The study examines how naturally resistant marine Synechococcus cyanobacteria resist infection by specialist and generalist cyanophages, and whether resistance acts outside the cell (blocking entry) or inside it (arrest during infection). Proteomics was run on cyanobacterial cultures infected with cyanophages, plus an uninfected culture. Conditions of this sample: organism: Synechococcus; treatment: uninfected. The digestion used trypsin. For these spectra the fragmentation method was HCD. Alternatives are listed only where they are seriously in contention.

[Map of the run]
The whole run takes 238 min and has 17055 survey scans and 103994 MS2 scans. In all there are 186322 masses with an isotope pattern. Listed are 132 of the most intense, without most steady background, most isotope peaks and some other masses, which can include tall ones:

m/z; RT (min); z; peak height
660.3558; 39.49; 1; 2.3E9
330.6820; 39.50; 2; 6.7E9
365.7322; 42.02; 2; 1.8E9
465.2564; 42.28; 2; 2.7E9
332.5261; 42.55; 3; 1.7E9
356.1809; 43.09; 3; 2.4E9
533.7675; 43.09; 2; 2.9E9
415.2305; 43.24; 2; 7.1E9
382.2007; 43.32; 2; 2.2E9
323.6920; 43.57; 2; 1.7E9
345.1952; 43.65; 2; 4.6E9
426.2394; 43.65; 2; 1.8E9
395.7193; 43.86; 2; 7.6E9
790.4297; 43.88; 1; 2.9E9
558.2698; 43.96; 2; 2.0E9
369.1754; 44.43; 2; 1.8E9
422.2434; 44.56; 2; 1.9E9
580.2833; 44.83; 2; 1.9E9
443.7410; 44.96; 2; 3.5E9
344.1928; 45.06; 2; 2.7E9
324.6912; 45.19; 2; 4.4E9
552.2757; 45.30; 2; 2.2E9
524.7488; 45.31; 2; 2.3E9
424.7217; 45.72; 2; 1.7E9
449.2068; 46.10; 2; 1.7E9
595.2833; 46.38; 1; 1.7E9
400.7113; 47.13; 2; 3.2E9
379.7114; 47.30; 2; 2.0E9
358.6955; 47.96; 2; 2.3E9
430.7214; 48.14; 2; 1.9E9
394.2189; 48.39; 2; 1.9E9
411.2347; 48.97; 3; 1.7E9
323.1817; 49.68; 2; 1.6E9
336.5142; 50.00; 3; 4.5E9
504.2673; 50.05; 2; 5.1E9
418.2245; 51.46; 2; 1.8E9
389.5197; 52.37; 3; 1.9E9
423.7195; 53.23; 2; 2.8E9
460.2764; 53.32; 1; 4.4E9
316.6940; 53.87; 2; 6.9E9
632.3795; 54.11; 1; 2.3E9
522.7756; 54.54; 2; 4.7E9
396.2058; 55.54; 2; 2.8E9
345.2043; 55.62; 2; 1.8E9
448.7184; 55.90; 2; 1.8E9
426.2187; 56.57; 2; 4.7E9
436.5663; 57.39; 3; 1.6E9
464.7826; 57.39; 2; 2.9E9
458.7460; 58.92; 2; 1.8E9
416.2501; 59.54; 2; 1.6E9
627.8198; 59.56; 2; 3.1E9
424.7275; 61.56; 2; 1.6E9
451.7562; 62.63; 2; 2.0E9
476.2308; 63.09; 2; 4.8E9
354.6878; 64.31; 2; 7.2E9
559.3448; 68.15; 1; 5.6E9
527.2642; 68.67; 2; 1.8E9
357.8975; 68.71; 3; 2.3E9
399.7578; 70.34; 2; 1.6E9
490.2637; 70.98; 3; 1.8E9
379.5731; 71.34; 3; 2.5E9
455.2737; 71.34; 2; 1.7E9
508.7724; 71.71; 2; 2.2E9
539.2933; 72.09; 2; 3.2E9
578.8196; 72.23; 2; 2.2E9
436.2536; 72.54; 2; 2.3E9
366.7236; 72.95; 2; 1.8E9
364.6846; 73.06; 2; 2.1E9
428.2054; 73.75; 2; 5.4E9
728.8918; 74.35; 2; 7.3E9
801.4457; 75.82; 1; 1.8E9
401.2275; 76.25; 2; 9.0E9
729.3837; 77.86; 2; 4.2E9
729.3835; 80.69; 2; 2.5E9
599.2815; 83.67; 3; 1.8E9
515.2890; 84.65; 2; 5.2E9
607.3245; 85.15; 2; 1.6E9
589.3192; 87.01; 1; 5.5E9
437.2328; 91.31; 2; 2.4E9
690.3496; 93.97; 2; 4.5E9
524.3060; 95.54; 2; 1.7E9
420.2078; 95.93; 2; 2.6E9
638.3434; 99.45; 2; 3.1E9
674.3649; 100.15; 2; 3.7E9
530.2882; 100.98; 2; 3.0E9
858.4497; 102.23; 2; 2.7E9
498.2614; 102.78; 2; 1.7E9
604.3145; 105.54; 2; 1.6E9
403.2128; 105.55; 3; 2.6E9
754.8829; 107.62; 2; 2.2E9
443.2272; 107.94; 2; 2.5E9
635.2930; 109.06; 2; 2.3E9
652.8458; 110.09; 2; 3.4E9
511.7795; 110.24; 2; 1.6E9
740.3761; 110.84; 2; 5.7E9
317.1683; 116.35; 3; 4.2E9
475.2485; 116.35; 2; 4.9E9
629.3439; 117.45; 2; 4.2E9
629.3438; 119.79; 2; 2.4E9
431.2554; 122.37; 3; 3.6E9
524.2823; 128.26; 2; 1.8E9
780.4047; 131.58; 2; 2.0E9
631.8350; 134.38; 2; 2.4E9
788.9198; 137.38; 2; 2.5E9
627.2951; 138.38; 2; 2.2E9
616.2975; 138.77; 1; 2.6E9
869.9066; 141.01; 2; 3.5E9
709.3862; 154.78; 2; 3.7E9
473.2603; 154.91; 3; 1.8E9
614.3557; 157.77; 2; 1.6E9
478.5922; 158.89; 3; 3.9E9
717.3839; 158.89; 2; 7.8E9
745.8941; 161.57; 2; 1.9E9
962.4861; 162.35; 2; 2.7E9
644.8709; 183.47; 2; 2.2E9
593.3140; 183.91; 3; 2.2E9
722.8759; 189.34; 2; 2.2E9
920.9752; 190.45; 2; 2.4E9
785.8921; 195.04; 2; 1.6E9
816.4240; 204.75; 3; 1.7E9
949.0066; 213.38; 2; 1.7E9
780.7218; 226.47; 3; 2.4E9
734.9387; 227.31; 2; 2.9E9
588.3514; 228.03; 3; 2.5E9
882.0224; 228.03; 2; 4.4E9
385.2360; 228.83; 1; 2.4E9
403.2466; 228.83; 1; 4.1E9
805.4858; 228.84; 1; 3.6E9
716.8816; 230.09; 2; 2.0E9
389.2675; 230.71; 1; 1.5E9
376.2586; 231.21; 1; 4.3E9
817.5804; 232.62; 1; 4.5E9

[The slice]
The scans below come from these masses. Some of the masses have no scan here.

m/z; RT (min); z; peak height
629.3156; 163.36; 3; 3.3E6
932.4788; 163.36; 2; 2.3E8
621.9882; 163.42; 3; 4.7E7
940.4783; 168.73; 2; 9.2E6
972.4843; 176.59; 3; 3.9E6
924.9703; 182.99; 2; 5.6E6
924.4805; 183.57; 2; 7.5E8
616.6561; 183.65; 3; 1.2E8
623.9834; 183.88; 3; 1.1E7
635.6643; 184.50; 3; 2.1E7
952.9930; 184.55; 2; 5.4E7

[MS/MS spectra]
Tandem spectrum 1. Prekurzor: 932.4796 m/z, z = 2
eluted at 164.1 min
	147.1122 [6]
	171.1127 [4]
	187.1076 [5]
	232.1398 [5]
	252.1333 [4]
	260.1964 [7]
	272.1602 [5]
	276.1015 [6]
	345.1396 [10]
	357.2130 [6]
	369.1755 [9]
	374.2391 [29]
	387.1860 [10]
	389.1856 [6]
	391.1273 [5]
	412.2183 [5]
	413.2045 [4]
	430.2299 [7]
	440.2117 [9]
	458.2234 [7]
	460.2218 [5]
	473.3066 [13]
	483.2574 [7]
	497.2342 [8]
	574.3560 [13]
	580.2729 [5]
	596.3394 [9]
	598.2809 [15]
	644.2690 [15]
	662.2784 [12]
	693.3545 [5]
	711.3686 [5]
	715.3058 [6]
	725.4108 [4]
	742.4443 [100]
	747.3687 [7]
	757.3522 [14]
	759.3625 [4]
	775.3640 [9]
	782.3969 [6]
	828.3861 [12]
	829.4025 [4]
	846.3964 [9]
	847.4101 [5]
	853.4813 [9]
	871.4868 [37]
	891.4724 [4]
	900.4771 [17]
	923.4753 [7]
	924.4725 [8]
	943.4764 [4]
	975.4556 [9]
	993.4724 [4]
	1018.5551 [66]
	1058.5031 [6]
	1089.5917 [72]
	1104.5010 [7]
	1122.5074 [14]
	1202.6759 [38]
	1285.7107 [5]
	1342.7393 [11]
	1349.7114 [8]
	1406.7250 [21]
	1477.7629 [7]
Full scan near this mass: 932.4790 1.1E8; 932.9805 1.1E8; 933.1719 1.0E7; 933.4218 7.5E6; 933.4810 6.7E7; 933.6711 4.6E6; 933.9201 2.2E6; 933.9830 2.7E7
Candidate: LGTDAGM(ox)LAFEPATVNIK
ID confidence: 99%
Also possible: none close
Peak assignments:
y1 147.1122
y2 260.1964
y3 374.2391
y4 473.3066
y5 574.3560
y7 742.4443
y8 871.4868
y9 1018.5551
y10 1089.5917
y11 1202.6759
y12 1349.7114
y13 1406.7250
y14 1477.7629
b2 171.1127
b3 272.1602
b4 387.1860
b5 458.2234
b7 662.2784
b8 775.3640
b9 846.3964
b10 993.4724
b11 1122.5074
y3-NH3 357.2130
y7-NH3 725.4108
y8-H2O 853.4813
y12-CH4SO 1285.7107
y13-CH4SO 1342.7393
b4-H2O 369.1755
b5-H2O 440.2117
b6-H2O 497.2342
b7-CH4SO 598.2809
b7-H2O 644.2690
b8-CH4SO 711.3686
b8-H2O 757.3522
b9-H2O 828.3861
b10-H2O 975.4556
b11-H2O 1104.5010
a5 430.2299
a8 747.3687
p-CH4SO²⁺ 900.4771
p-H2O²⁺ 923.4753
internal AGM(ox) 276.1015
internal GTDA 345.1396
internal AGM(ox)L 389.1856
internal DAGM(ox) 391.1273
internal PATVN 483.2574
internal PATVNI 596.3394

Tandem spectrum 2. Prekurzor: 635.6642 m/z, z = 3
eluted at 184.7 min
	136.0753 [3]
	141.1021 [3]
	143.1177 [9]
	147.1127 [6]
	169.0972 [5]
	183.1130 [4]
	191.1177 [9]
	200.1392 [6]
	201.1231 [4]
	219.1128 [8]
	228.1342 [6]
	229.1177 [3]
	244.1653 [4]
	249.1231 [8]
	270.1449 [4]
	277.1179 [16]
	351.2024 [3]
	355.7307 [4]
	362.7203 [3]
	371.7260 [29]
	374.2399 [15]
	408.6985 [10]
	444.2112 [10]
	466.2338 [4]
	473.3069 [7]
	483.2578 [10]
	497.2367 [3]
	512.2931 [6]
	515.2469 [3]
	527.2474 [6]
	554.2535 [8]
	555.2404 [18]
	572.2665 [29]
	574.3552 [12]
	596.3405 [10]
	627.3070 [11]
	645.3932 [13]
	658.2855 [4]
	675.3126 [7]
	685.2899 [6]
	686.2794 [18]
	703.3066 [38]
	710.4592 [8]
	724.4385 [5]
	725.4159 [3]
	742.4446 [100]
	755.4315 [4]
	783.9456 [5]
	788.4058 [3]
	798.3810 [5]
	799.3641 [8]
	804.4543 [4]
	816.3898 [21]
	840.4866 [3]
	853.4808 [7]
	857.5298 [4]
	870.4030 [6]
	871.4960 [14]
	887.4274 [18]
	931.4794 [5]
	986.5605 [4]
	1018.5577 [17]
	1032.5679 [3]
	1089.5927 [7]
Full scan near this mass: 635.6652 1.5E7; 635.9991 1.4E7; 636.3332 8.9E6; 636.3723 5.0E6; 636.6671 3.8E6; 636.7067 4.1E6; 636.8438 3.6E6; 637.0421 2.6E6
Relative to scan 1, the neutral mass is about 41.03 Da heavier. The peaks in common include that scan's y1, y3, y4, y5, y7, y9 and y10. Moved by the same mass: scan 1's b7 to 703.3066, b8 to 816.3898, b9 to 887.4274.
Candidate: (cam)-LGTDAGMLAFEPATVNIK
ID confidence: 55%
Also possible: something else, probability 45%
Peak assignments:
y1 147.1127
y3 374.2399
y4 473.3069
y5 574.3552
y6 645.3932
y7 742.4446
y7²⁺ 371.7260
y9 1018.5577
y10 1089.5927
b2 228.1342
b4 444.2112
b5 515.2469
b6 572.2665
b7 703.3066
b8 816.3898
b9 887.4274
y7-H2O 724.4385
y7-NH3 725.4159
y7-H2O²⁺ 362.7203
y8-H2O 853.4808
b5-H2O 497.2367
b6-H2O 554.2535
b7-H2O 685.2899
b8-H2O 798.3810
a1 143.1177
a2 200.1392
a7 675.3126
internal PA-CO 141.1021
internal PA 169.0972
internal TV-H2O 183.1130
internal AF-CO 191.1177
internal TV 201.1231
internal AF 219.1128
internal FE-CO 249.1231
internal PAT 270.1449
internal FE 277.1179
internal PATVN 483.2578
internal PATVNI 596.3405

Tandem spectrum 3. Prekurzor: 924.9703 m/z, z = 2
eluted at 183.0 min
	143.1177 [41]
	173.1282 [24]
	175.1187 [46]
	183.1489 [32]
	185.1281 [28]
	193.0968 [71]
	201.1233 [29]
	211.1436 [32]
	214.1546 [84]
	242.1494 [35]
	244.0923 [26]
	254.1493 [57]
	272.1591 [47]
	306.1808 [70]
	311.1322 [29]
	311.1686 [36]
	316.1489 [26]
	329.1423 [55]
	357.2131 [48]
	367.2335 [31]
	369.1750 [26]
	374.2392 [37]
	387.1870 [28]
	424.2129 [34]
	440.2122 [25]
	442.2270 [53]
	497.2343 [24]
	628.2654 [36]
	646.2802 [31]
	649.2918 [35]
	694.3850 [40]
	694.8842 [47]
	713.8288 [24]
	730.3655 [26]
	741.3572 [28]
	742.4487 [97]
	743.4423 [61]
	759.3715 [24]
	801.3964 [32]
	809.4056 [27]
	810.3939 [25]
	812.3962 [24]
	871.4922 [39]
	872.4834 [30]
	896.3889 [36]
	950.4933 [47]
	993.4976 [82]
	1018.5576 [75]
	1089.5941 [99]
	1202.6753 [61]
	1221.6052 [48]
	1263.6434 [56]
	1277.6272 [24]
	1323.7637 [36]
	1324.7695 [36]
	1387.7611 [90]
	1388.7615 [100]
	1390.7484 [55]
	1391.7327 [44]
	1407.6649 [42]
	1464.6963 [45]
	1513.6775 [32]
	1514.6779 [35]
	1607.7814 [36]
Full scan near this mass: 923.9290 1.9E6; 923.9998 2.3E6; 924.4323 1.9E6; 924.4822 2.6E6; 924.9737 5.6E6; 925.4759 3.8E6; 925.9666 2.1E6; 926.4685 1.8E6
Candidate: LGTDAGMLAFEPATVNIK with an M+1 precursor
ID confidence: 90%
Also possible: none close
Peak assignments:
y3 374.2392
y7 742.4487
y8 871.4922
y9 1018.5576
y10 1089.5941
y11 1202.6753
y13 1390.7484
b3 272.1591
b4 387.1870
b7 646.2802
b8 759.3715
y3-NH3 357.2131
b3-H2O 254.1493
b4-H2O 369.1750
b5-H2O 440.2122
b6-H2O 497.2343
b7-H2O 628.2654
b8-H2O 741.3572
b9-H2O 812.3962
a2 143.1177
internal DAG 244.0923

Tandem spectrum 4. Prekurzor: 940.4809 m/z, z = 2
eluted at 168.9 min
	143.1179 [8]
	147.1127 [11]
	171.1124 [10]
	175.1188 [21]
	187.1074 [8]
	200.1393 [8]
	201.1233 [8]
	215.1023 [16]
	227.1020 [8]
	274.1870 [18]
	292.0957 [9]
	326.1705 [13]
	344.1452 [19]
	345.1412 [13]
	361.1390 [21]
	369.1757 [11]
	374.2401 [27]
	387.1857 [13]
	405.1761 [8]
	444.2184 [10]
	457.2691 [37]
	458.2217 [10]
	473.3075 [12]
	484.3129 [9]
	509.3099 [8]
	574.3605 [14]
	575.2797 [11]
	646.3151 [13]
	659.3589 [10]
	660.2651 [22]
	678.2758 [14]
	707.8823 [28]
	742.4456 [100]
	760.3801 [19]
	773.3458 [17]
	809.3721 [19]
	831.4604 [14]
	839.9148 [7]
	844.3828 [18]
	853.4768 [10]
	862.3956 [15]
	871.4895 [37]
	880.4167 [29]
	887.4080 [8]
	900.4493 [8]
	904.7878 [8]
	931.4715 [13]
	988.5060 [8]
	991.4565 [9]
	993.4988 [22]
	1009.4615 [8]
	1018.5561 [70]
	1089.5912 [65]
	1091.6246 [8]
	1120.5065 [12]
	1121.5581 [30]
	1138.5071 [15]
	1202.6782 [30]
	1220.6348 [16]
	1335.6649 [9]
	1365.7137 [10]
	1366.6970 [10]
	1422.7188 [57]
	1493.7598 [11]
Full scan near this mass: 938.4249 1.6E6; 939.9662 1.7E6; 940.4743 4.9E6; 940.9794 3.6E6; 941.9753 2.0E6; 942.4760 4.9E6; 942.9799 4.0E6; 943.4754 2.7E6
Compared with scan 1, the neutral mass is about 16.00 Da heavier. The peaks in common include scan 1's y3, y4, y5, y7, y8, y9, y10 and y11. Moved by the same mass: scan 1's b7 to 678.2758, b9 to 862.3956, b10 to 1009.4615, b11 to 1138.5071, y12 to 1365.7137.
Candidate: LGTDAGM(diox)LAFEPATVNIK
ID confidence: 90%
Also possible: none close
Peak assignments:
y1 147.1127
y3 374.2401
y4 473.3075
y5 574.3605
y7 742.4456
y8 871.4895
y9 1018.5561
y10 1089.5912
y11 1202.6782
y12 1365.7137
y13 1422.7188
y14 1493.7598
b2 171.1124
b4 387.1857
b5 458.2217
b7 678.2758
b9 862.3956
b10 1009.4615
b11 1138.5071
y8-H2O 853.4768
b4-H2O 369.1757
b7-H2O 660.2651
b8-H2O 773.3458
b9-H2O 844.3828
b10-H2O 991.4565
b11-H2O 1120.5065
a2 143.1179
p-H2O²⁺ 931.4715
internal TV 201.1233
internal EP 227.1020
internal AGM(diox) 292.0957
internal GTDA 345.1412

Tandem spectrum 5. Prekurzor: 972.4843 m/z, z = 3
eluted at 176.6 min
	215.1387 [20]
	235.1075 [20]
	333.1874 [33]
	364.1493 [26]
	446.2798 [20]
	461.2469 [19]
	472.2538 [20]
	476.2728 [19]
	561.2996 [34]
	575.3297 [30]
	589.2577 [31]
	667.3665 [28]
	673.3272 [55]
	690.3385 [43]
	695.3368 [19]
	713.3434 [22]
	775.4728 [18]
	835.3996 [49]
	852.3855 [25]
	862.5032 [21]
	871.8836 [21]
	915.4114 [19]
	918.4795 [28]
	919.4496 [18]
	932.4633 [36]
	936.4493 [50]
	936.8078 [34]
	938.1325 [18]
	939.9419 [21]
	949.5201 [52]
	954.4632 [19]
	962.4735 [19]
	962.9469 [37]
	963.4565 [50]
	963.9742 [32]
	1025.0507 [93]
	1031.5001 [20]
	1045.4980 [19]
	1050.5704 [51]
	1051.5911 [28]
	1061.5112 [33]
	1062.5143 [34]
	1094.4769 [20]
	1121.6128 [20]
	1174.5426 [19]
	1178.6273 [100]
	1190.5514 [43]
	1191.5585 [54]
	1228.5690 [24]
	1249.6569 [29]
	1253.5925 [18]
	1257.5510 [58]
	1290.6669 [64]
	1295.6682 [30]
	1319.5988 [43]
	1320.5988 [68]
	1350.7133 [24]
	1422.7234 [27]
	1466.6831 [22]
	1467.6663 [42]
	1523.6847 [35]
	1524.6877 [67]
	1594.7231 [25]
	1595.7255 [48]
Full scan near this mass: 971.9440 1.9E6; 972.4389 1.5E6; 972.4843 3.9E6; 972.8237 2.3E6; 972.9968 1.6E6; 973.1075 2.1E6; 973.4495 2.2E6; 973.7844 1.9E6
Candidate: YAEPGAFVTPTTTASATAGATSSSIVELSK
ID confidence: 90%
Also possible: none close
Peak assignments:
y4 476.2728
y9 949.5201
y10 1050.5704
y11 1121.6128
y11²⁺ 561.2996
y12 1178.6273
y13 1249.6569
y14 1350.7133
b2 235.1075
b3 364.1493
b6 589.2577
b8 835.3996
b9 936.4493
internal PGAFV 472.2538
Likely co-fragmented peptide: LSM(ox)AGFEEEEIEDLSAR (2+), giving y3 333.1874, y6 690.3385, y8 932.4633, y9 1061.5112, y10 1190.5514, y11 1319.5988, y13 1523.6847, y14 1594.7231

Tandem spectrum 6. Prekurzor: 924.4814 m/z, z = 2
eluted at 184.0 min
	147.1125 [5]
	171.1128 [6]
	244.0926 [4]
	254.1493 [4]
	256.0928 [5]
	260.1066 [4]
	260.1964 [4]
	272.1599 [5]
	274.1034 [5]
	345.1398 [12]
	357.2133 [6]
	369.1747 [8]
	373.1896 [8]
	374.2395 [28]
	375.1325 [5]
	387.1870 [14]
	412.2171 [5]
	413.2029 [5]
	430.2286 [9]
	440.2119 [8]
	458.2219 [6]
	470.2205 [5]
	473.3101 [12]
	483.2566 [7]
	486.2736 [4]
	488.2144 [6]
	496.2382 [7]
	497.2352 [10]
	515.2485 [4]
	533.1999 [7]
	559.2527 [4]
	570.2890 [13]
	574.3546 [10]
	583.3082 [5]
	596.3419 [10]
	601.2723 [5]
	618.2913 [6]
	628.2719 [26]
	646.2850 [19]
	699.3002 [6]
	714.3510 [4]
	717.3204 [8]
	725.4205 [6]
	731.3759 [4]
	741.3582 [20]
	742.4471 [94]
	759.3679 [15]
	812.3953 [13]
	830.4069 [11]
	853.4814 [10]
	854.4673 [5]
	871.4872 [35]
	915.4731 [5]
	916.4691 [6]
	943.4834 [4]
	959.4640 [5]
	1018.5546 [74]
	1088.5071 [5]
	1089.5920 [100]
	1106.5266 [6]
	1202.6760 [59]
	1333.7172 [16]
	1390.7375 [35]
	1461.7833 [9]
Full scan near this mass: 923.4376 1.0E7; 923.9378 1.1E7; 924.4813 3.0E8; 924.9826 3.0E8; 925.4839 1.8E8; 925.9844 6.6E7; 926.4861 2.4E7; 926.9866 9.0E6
Relative to scan 1, the neutral mass is about 16.00 Da lighter. Recurring here: that scan's y3, y4, y5, y7, y8, y9, y10 and y11. Shifted by that mass: that scan's b7 to 646.2850, b8 to 759.3679, b9 to 830.4069, b11 to 1106.5266, y12 to 1333.7172.
Candidate: LGTDAGMLAFEPATVNIK
ID confidence: 99%
Also possible: none close
Peak assignments:
y1 147.1125
y2 260.1964
y3 374.2395
y4 473.3101
y5 574.3546
y7 742.4471
y8 871.4872
y9 1018.5546
y10 1089.5920
y11 1202.6760
y12 1333.7172
y13 1390.7375
y14 1461.7833
b2 171.1128
b3 272.1599
b4 387.1870
b5 458.2219
b6 515.2485
b7 646.2850
b8 759.3679
b9 830.4069
b11 1106.5266
y3-NH3 357.2133
y7-NH3 725.4205
y8-H2O 853.4814
y8-NH3 854.4673
b3-H2O 254.1493
b4-H2O 369.1747
b5-H2O 440.2119
b6-H2O 497.2352
b7-H2O 628.2719
b8-H2O 741.3582
b9-H2O 812.3953
b10-H2O 959.4640
b11-H2O 1088.5071
a5 430.2286
a7 618.2913
a8 731.3759
p-H2O²⁺ 915.4731
internal DAG 244.0926
internal GTD-H2O 256.0928
internal AGM 260.1066
internal GTD 274.1034
internal GTDA 345.1398
internal AGML 373.1896
internal DAGM 375.1325
internal PATVN 483.2566
internal PATVNI 596.3419

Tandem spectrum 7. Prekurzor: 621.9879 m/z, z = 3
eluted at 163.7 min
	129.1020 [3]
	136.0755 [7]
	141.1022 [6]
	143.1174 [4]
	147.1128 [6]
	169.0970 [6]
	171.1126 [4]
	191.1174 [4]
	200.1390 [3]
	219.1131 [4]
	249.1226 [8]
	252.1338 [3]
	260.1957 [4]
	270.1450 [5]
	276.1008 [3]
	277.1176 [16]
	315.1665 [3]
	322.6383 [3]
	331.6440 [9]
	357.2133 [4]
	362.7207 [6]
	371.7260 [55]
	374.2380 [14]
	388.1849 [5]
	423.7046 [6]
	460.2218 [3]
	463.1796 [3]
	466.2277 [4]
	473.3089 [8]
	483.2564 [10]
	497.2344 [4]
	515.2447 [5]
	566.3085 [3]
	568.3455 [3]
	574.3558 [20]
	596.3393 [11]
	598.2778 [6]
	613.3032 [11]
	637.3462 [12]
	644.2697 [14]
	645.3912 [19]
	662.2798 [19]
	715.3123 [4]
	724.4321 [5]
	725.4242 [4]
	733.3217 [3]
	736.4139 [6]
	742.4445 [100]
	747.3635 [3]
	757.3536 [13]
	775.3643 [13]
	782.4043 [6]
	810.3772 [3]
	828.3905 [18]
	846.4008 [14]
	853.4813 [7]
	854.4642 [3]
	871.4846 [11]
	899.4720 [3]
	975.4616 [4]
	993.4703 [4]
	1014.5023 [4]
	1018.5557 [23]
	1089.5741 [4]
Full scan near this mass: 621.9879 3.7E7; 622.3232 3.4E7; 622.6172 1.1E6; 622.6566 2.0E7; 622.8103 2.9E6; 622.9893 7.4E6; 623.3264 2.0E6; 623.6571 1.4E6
The same neutral mass as scan 1, in a different charge state and at about the same time. Shared peaks include scan 1's y1, y2, y3, y4, y5, y7, y8 and y9.
Candidate: LGTDAGM(ox)LAFEPATVNIK
ID confidence: 99%
Also possible: none close
Peak assignments:
y1 147.1128
y2 260.1957
y3 374.2380
y4 473.3089
y5 574.3558
y6 645.3912
y7 742.4445
y7²⁺ 371.7260
y8 871.4846
y9 1018.5557
b2 171.1126
b6 515.2447
b7 662.2798
b8 775.3643
b9 846.4008
b10 993.4703
y1-H2O 129.1020
y3-NH3 357.2133
y7-H2O 724.4321
y7-NH3 725.4242
y7-H2O²⁺ 362.7207
y8-H2O 853.4813
y8-NH3 854.4642
b6-H2O 497.2344
b7-CH4SO 598.2778
b7-H2O 644.2697
b8-H2O 757.3536
b9-CH4SO 782.4043
b9-H2O 828.3905
b10-H2O 975.4616
a2 143.1174
internal PA-CO 141.1022
internal PA 169.0970
internal AF-CO 191.1174
internal AF 219.1131
internal FE-CO 249.1226
internal PAT-H2O 252.1338
internal PAT 270.1450
internal AGM(ox) 276.1008
internal FE 277.1176
internal TVN 315.1665
internal PATVN 483.2564
internal PATVNI 596.3393

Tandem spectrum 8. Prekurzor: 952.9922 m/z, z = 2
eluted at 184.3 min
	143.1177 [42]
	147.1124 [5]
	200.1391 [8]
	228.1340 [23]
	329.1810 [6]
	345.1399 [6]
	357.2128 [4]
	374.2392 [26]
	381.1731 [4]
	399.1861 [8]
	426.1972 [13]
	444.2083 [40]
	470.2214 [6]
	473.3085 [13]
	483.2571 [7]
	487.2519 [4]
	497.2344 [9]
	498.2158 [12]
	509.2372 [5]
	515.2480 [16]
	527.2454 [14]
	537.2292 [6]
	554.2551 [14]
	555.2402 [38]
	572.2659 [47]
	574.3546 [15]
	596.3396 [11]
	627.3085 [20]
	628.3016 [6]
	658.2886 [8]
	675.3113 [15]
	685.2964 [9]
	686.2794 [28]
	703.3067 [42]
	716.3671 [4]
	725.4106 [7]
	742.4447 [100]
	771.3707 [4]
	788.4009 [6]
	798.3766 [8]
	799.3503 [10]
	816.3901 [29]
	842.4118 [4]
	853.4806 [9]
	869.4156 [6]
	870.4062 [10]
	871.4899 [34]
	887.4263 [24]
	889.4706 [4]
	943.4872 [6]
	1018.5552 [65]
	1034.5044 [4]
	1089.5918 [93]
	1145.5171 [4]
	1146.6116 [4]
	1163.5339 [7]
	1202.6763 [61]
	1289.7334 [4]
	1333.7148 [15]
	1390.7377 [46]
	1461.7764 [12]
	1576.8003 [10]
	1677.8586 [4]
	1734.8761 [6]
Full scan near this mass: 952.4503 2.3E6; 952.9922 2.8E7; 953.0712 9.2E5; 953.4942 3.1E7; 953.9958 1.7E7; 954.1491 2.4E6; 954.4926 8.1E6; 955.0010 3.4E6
Candidate: no reliable match

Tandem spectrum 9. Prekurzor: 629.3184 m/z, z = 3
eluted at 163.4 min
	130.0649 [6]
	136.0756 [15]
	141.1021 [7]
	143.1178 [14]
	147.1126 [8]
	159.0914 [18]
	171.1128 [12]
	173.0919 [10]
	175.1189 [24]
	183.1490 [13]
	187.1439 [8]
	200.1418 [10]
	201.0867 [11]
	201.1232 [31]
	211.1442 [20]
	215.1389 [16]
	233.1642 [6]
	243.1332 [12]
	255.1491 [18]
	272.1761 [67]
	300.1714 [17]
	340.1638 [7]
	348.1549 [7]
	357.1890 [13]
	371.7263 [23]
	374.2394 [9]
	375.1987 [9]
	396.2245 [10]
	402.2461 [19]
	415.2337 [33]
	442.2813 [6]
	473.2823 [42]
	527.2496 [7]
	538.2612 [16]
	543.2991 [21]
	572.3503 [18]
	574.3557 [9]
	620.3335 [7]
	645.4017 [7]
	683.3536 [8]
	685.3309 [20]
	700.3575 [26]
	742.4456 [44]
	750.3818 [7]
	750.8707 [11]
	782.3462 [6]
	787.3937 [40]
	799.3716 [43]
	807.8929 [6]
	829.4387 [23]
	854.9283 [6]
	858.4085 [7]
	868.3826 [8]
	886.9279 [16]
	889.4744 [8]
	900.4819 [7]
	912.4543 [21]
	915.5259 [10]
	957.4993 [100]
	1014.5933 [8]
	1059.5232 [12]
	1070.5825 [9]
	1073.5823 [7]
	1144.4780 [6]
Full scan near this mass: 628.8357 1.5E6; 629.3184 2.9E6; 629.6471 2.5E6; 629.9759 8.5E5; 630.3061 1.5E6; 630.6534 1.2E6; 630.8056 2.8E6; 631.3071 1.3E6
Against scan 1, the neutral mass is about 21.99 Da heavier. The peaks in common include scan 1's b2, y1, y3, y5 and y7. Moved by the same mass: that scan's b9 to 868.3826.
Candidate: LGTDAGM(ox)LAFEPATVNIK and a sodium ion in place of a proton (+21.982 Da), position not fixed by the fragments
ID confidence: 90%
Also possible: none close
Peak assignments:
y1 147.1126
y3 374.2394
y5 574.3557
y7 742.4456
y7²⁺ 371.7263
y15²⁺ 807.8929
y17²⁺ 886.9279
b2 171.1128
b9 868.3826
y17-CH4SO²⁺ 854.9283
a2 143.1178

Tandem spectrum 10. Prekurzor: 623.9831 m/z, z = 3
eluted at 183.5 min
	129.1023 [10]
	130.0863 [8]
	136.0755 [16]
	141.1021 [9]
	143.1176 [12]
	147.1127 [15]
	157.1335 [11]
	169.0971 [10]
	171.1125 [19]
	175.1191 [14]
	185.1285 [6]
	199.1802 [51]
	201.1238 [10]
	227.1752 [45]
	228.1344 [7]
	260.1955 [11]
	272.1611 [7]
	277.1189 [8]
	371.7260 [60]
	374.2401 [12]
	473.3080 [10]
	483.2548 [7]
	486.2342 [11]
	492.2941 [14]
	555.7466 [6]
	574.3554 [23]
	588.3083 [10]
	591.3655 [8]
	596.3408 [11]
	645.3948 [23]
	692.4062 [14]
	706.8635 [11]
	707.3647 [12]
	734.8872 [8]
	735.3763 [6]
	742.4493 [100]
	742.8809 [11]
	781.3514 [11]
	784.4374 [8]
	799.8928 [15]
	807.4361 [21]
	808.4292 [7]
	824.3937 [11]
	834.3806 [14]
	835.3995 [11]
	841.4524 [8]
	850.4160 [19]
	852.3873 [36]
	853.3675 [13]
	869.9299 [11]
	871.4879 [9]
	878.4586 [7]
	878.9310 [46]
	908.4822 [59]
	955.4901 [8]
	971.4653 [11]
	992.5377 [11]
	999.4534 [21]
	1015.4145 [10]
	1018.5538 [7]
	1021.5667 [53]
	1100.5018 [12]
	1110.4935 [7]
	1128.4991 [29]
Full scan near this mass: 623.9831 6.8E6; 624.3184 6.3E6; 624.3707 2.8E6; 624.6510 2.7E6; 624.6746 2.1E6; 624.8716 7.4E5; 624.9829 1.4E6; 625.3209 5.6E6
Relative to scan 9, the neutral mass is about 16.01 Da lighter. Shared peaks include that scan's b2, y1, y3, y5, y7 and y7²⁺. Moved by the same mass, divided by the ion's charge: that scan's b9 to 852.3873, y15²⁺ to 799.8928, y17²⁺ to 878.9310.
Candidate: LGTDAGMLAFEPATVNIK, carrying a sodium ion in place of a proton (+21.982 Da) at an undetermined site
ID confidence: 90%
Also possible: none close
Peak assignments:
y1 147.1127
y2 260.1955
y3 374.2401
y4 473.3080
y5 574.3554
y6 645.3948
y7 742.4493
y7²⁺ 371.7260
y8 871.4879
y9 1018.5538
y15²⁺ 799.8928
y16²⁺ 850.4160
y17²⁺ 878.9310
b2 171.1125
b3 272.1611
b8 781.3514
b9 852.3873
b10 999.4534
b11 1128.4991
y1-H2O 129.1023
y1-NH3 130.0863
y17-H2O²⁺ 869.9299
b9-H2O 834.3806
b11-H2O 1110.4935
a2 143.1176
a9 824.3937
a10 971.4653
a11 1100.5018
internal PA-CO 141.1021
internal LA-CO 157.1335
internal PA 169.0971
internal LA 185.1285
internal TV 201.1238
internal NI 228.1344
internal FE 277.1189
internal PATVN 483.2548
internal PATVNI 596.3408

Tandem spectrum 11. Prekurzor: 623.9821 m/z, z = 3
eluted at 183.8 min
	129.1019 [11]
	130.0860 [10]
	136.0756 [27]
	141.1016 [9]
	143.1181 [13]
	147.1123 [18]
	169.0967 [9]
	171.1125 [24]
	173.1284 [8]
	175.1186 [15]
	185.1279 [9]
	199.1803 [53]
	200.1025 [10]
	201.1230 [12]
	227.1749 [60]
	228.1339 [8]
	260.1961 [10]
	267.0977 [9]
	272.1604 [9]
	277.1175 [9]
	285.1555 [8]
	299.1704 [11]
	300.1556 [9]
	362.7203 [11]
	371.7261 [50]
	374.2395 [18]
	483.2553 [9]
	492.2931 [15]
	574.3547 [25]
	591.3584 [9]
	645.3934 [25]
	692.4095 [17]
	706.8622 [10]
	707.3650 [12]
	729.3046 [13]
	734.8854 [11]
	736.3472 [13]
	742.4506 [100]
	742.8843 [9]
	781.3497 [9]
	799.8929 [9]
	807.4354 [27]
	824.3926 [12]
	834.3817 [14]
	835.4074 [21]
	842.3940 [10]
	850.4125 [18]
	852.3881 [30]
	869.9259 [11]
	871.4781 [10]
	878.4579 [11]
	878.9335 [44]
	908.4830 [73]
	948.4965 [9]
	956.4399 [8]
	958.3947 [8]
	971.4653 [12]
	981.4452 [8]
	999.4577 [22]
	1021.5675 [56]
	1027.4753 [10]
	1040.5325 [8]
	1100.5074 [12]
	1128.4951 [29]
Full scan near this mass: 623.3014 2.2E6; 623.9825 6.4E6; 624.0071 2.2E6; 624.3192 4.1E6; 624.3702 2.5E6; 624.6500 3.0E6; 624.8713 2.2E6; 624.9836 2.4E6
Same precursor as scan 10 and at about the same time. The peaks in common include that scan's y5, y6, y7, y7²⁺, y8, y15²⁺, y16²⁺ and y17²⁺.
Candidate: LGTDAGMLAFEPATVNIK plus a sodium ion in place of a proton (+21.982 Da), site not determined
ID confidence: 90%
Also possible: none close
Peak assignments:
y1 147.1123
y2 260.1961
y3 374.2395
y5 574.3547
y6 645.3934
y7 742.4506
y7²⁺ 371.7261
y8 871.4781
y15²⁺ 799.8929
y16²⁺ 850.4125
y17²⁺ 878.9335
b2 171.1125
b3 272.1604
b8 781.3497
b9 852.3881
b10 999.4577
b11 1128.4951
y1-H2O 129.1019
y1-NH3 130.0860
y7-H2O²⁺ 362.7203
y17-H2O²⁺ 869.9259
b9-H2O 834.3817
b10-H2O 981.4452
a2 143.1181
a9 824.3926
a10 971.4653
a11 1100.5074
internal PA-CO 141.1016
internal PA 169.0967
internal TV-CO 173.1284
internal LA 185.1279
internal TV 201.1230
internal NI 228.1339
internal FE 277.1175
internal PATVN 483.2553

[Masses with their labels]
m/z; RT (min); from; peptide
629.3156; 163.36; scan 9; LGTDAGM(ox)LAFEPATVNIK with a sodium ion in place of a proton (+21.982 Da) (unlocalised)
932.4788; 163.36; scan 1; LGTDAGM(ox)LAFEPATVNIK
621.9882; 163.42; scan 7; LGTDAGM(ox)LAFEPATVNIK
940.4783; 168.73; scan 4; LGTDAGM(diox)LAFEPATVNIK
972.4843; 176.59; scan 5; YAEPGAFVTPTTTASATAGATSSSIVELSK
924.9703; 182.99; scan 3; LGTDAGMLAFEPATVNIK with an M+1 precursor
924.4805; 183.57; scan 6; LGTDAGMLAFEPATVNIK
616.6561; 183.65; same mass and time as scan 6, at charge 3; LGTDAGMLAFEPATVNIK
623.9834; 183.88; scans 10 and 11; LGTDAGMLAFEPATVNIK plus a sodium ion in place of a proton (+21.982 Da), site not determined
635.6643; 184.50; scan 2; (cam)-LGTDAGMLAFEPATVNIK (uncertain)
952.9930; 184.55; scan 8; unknown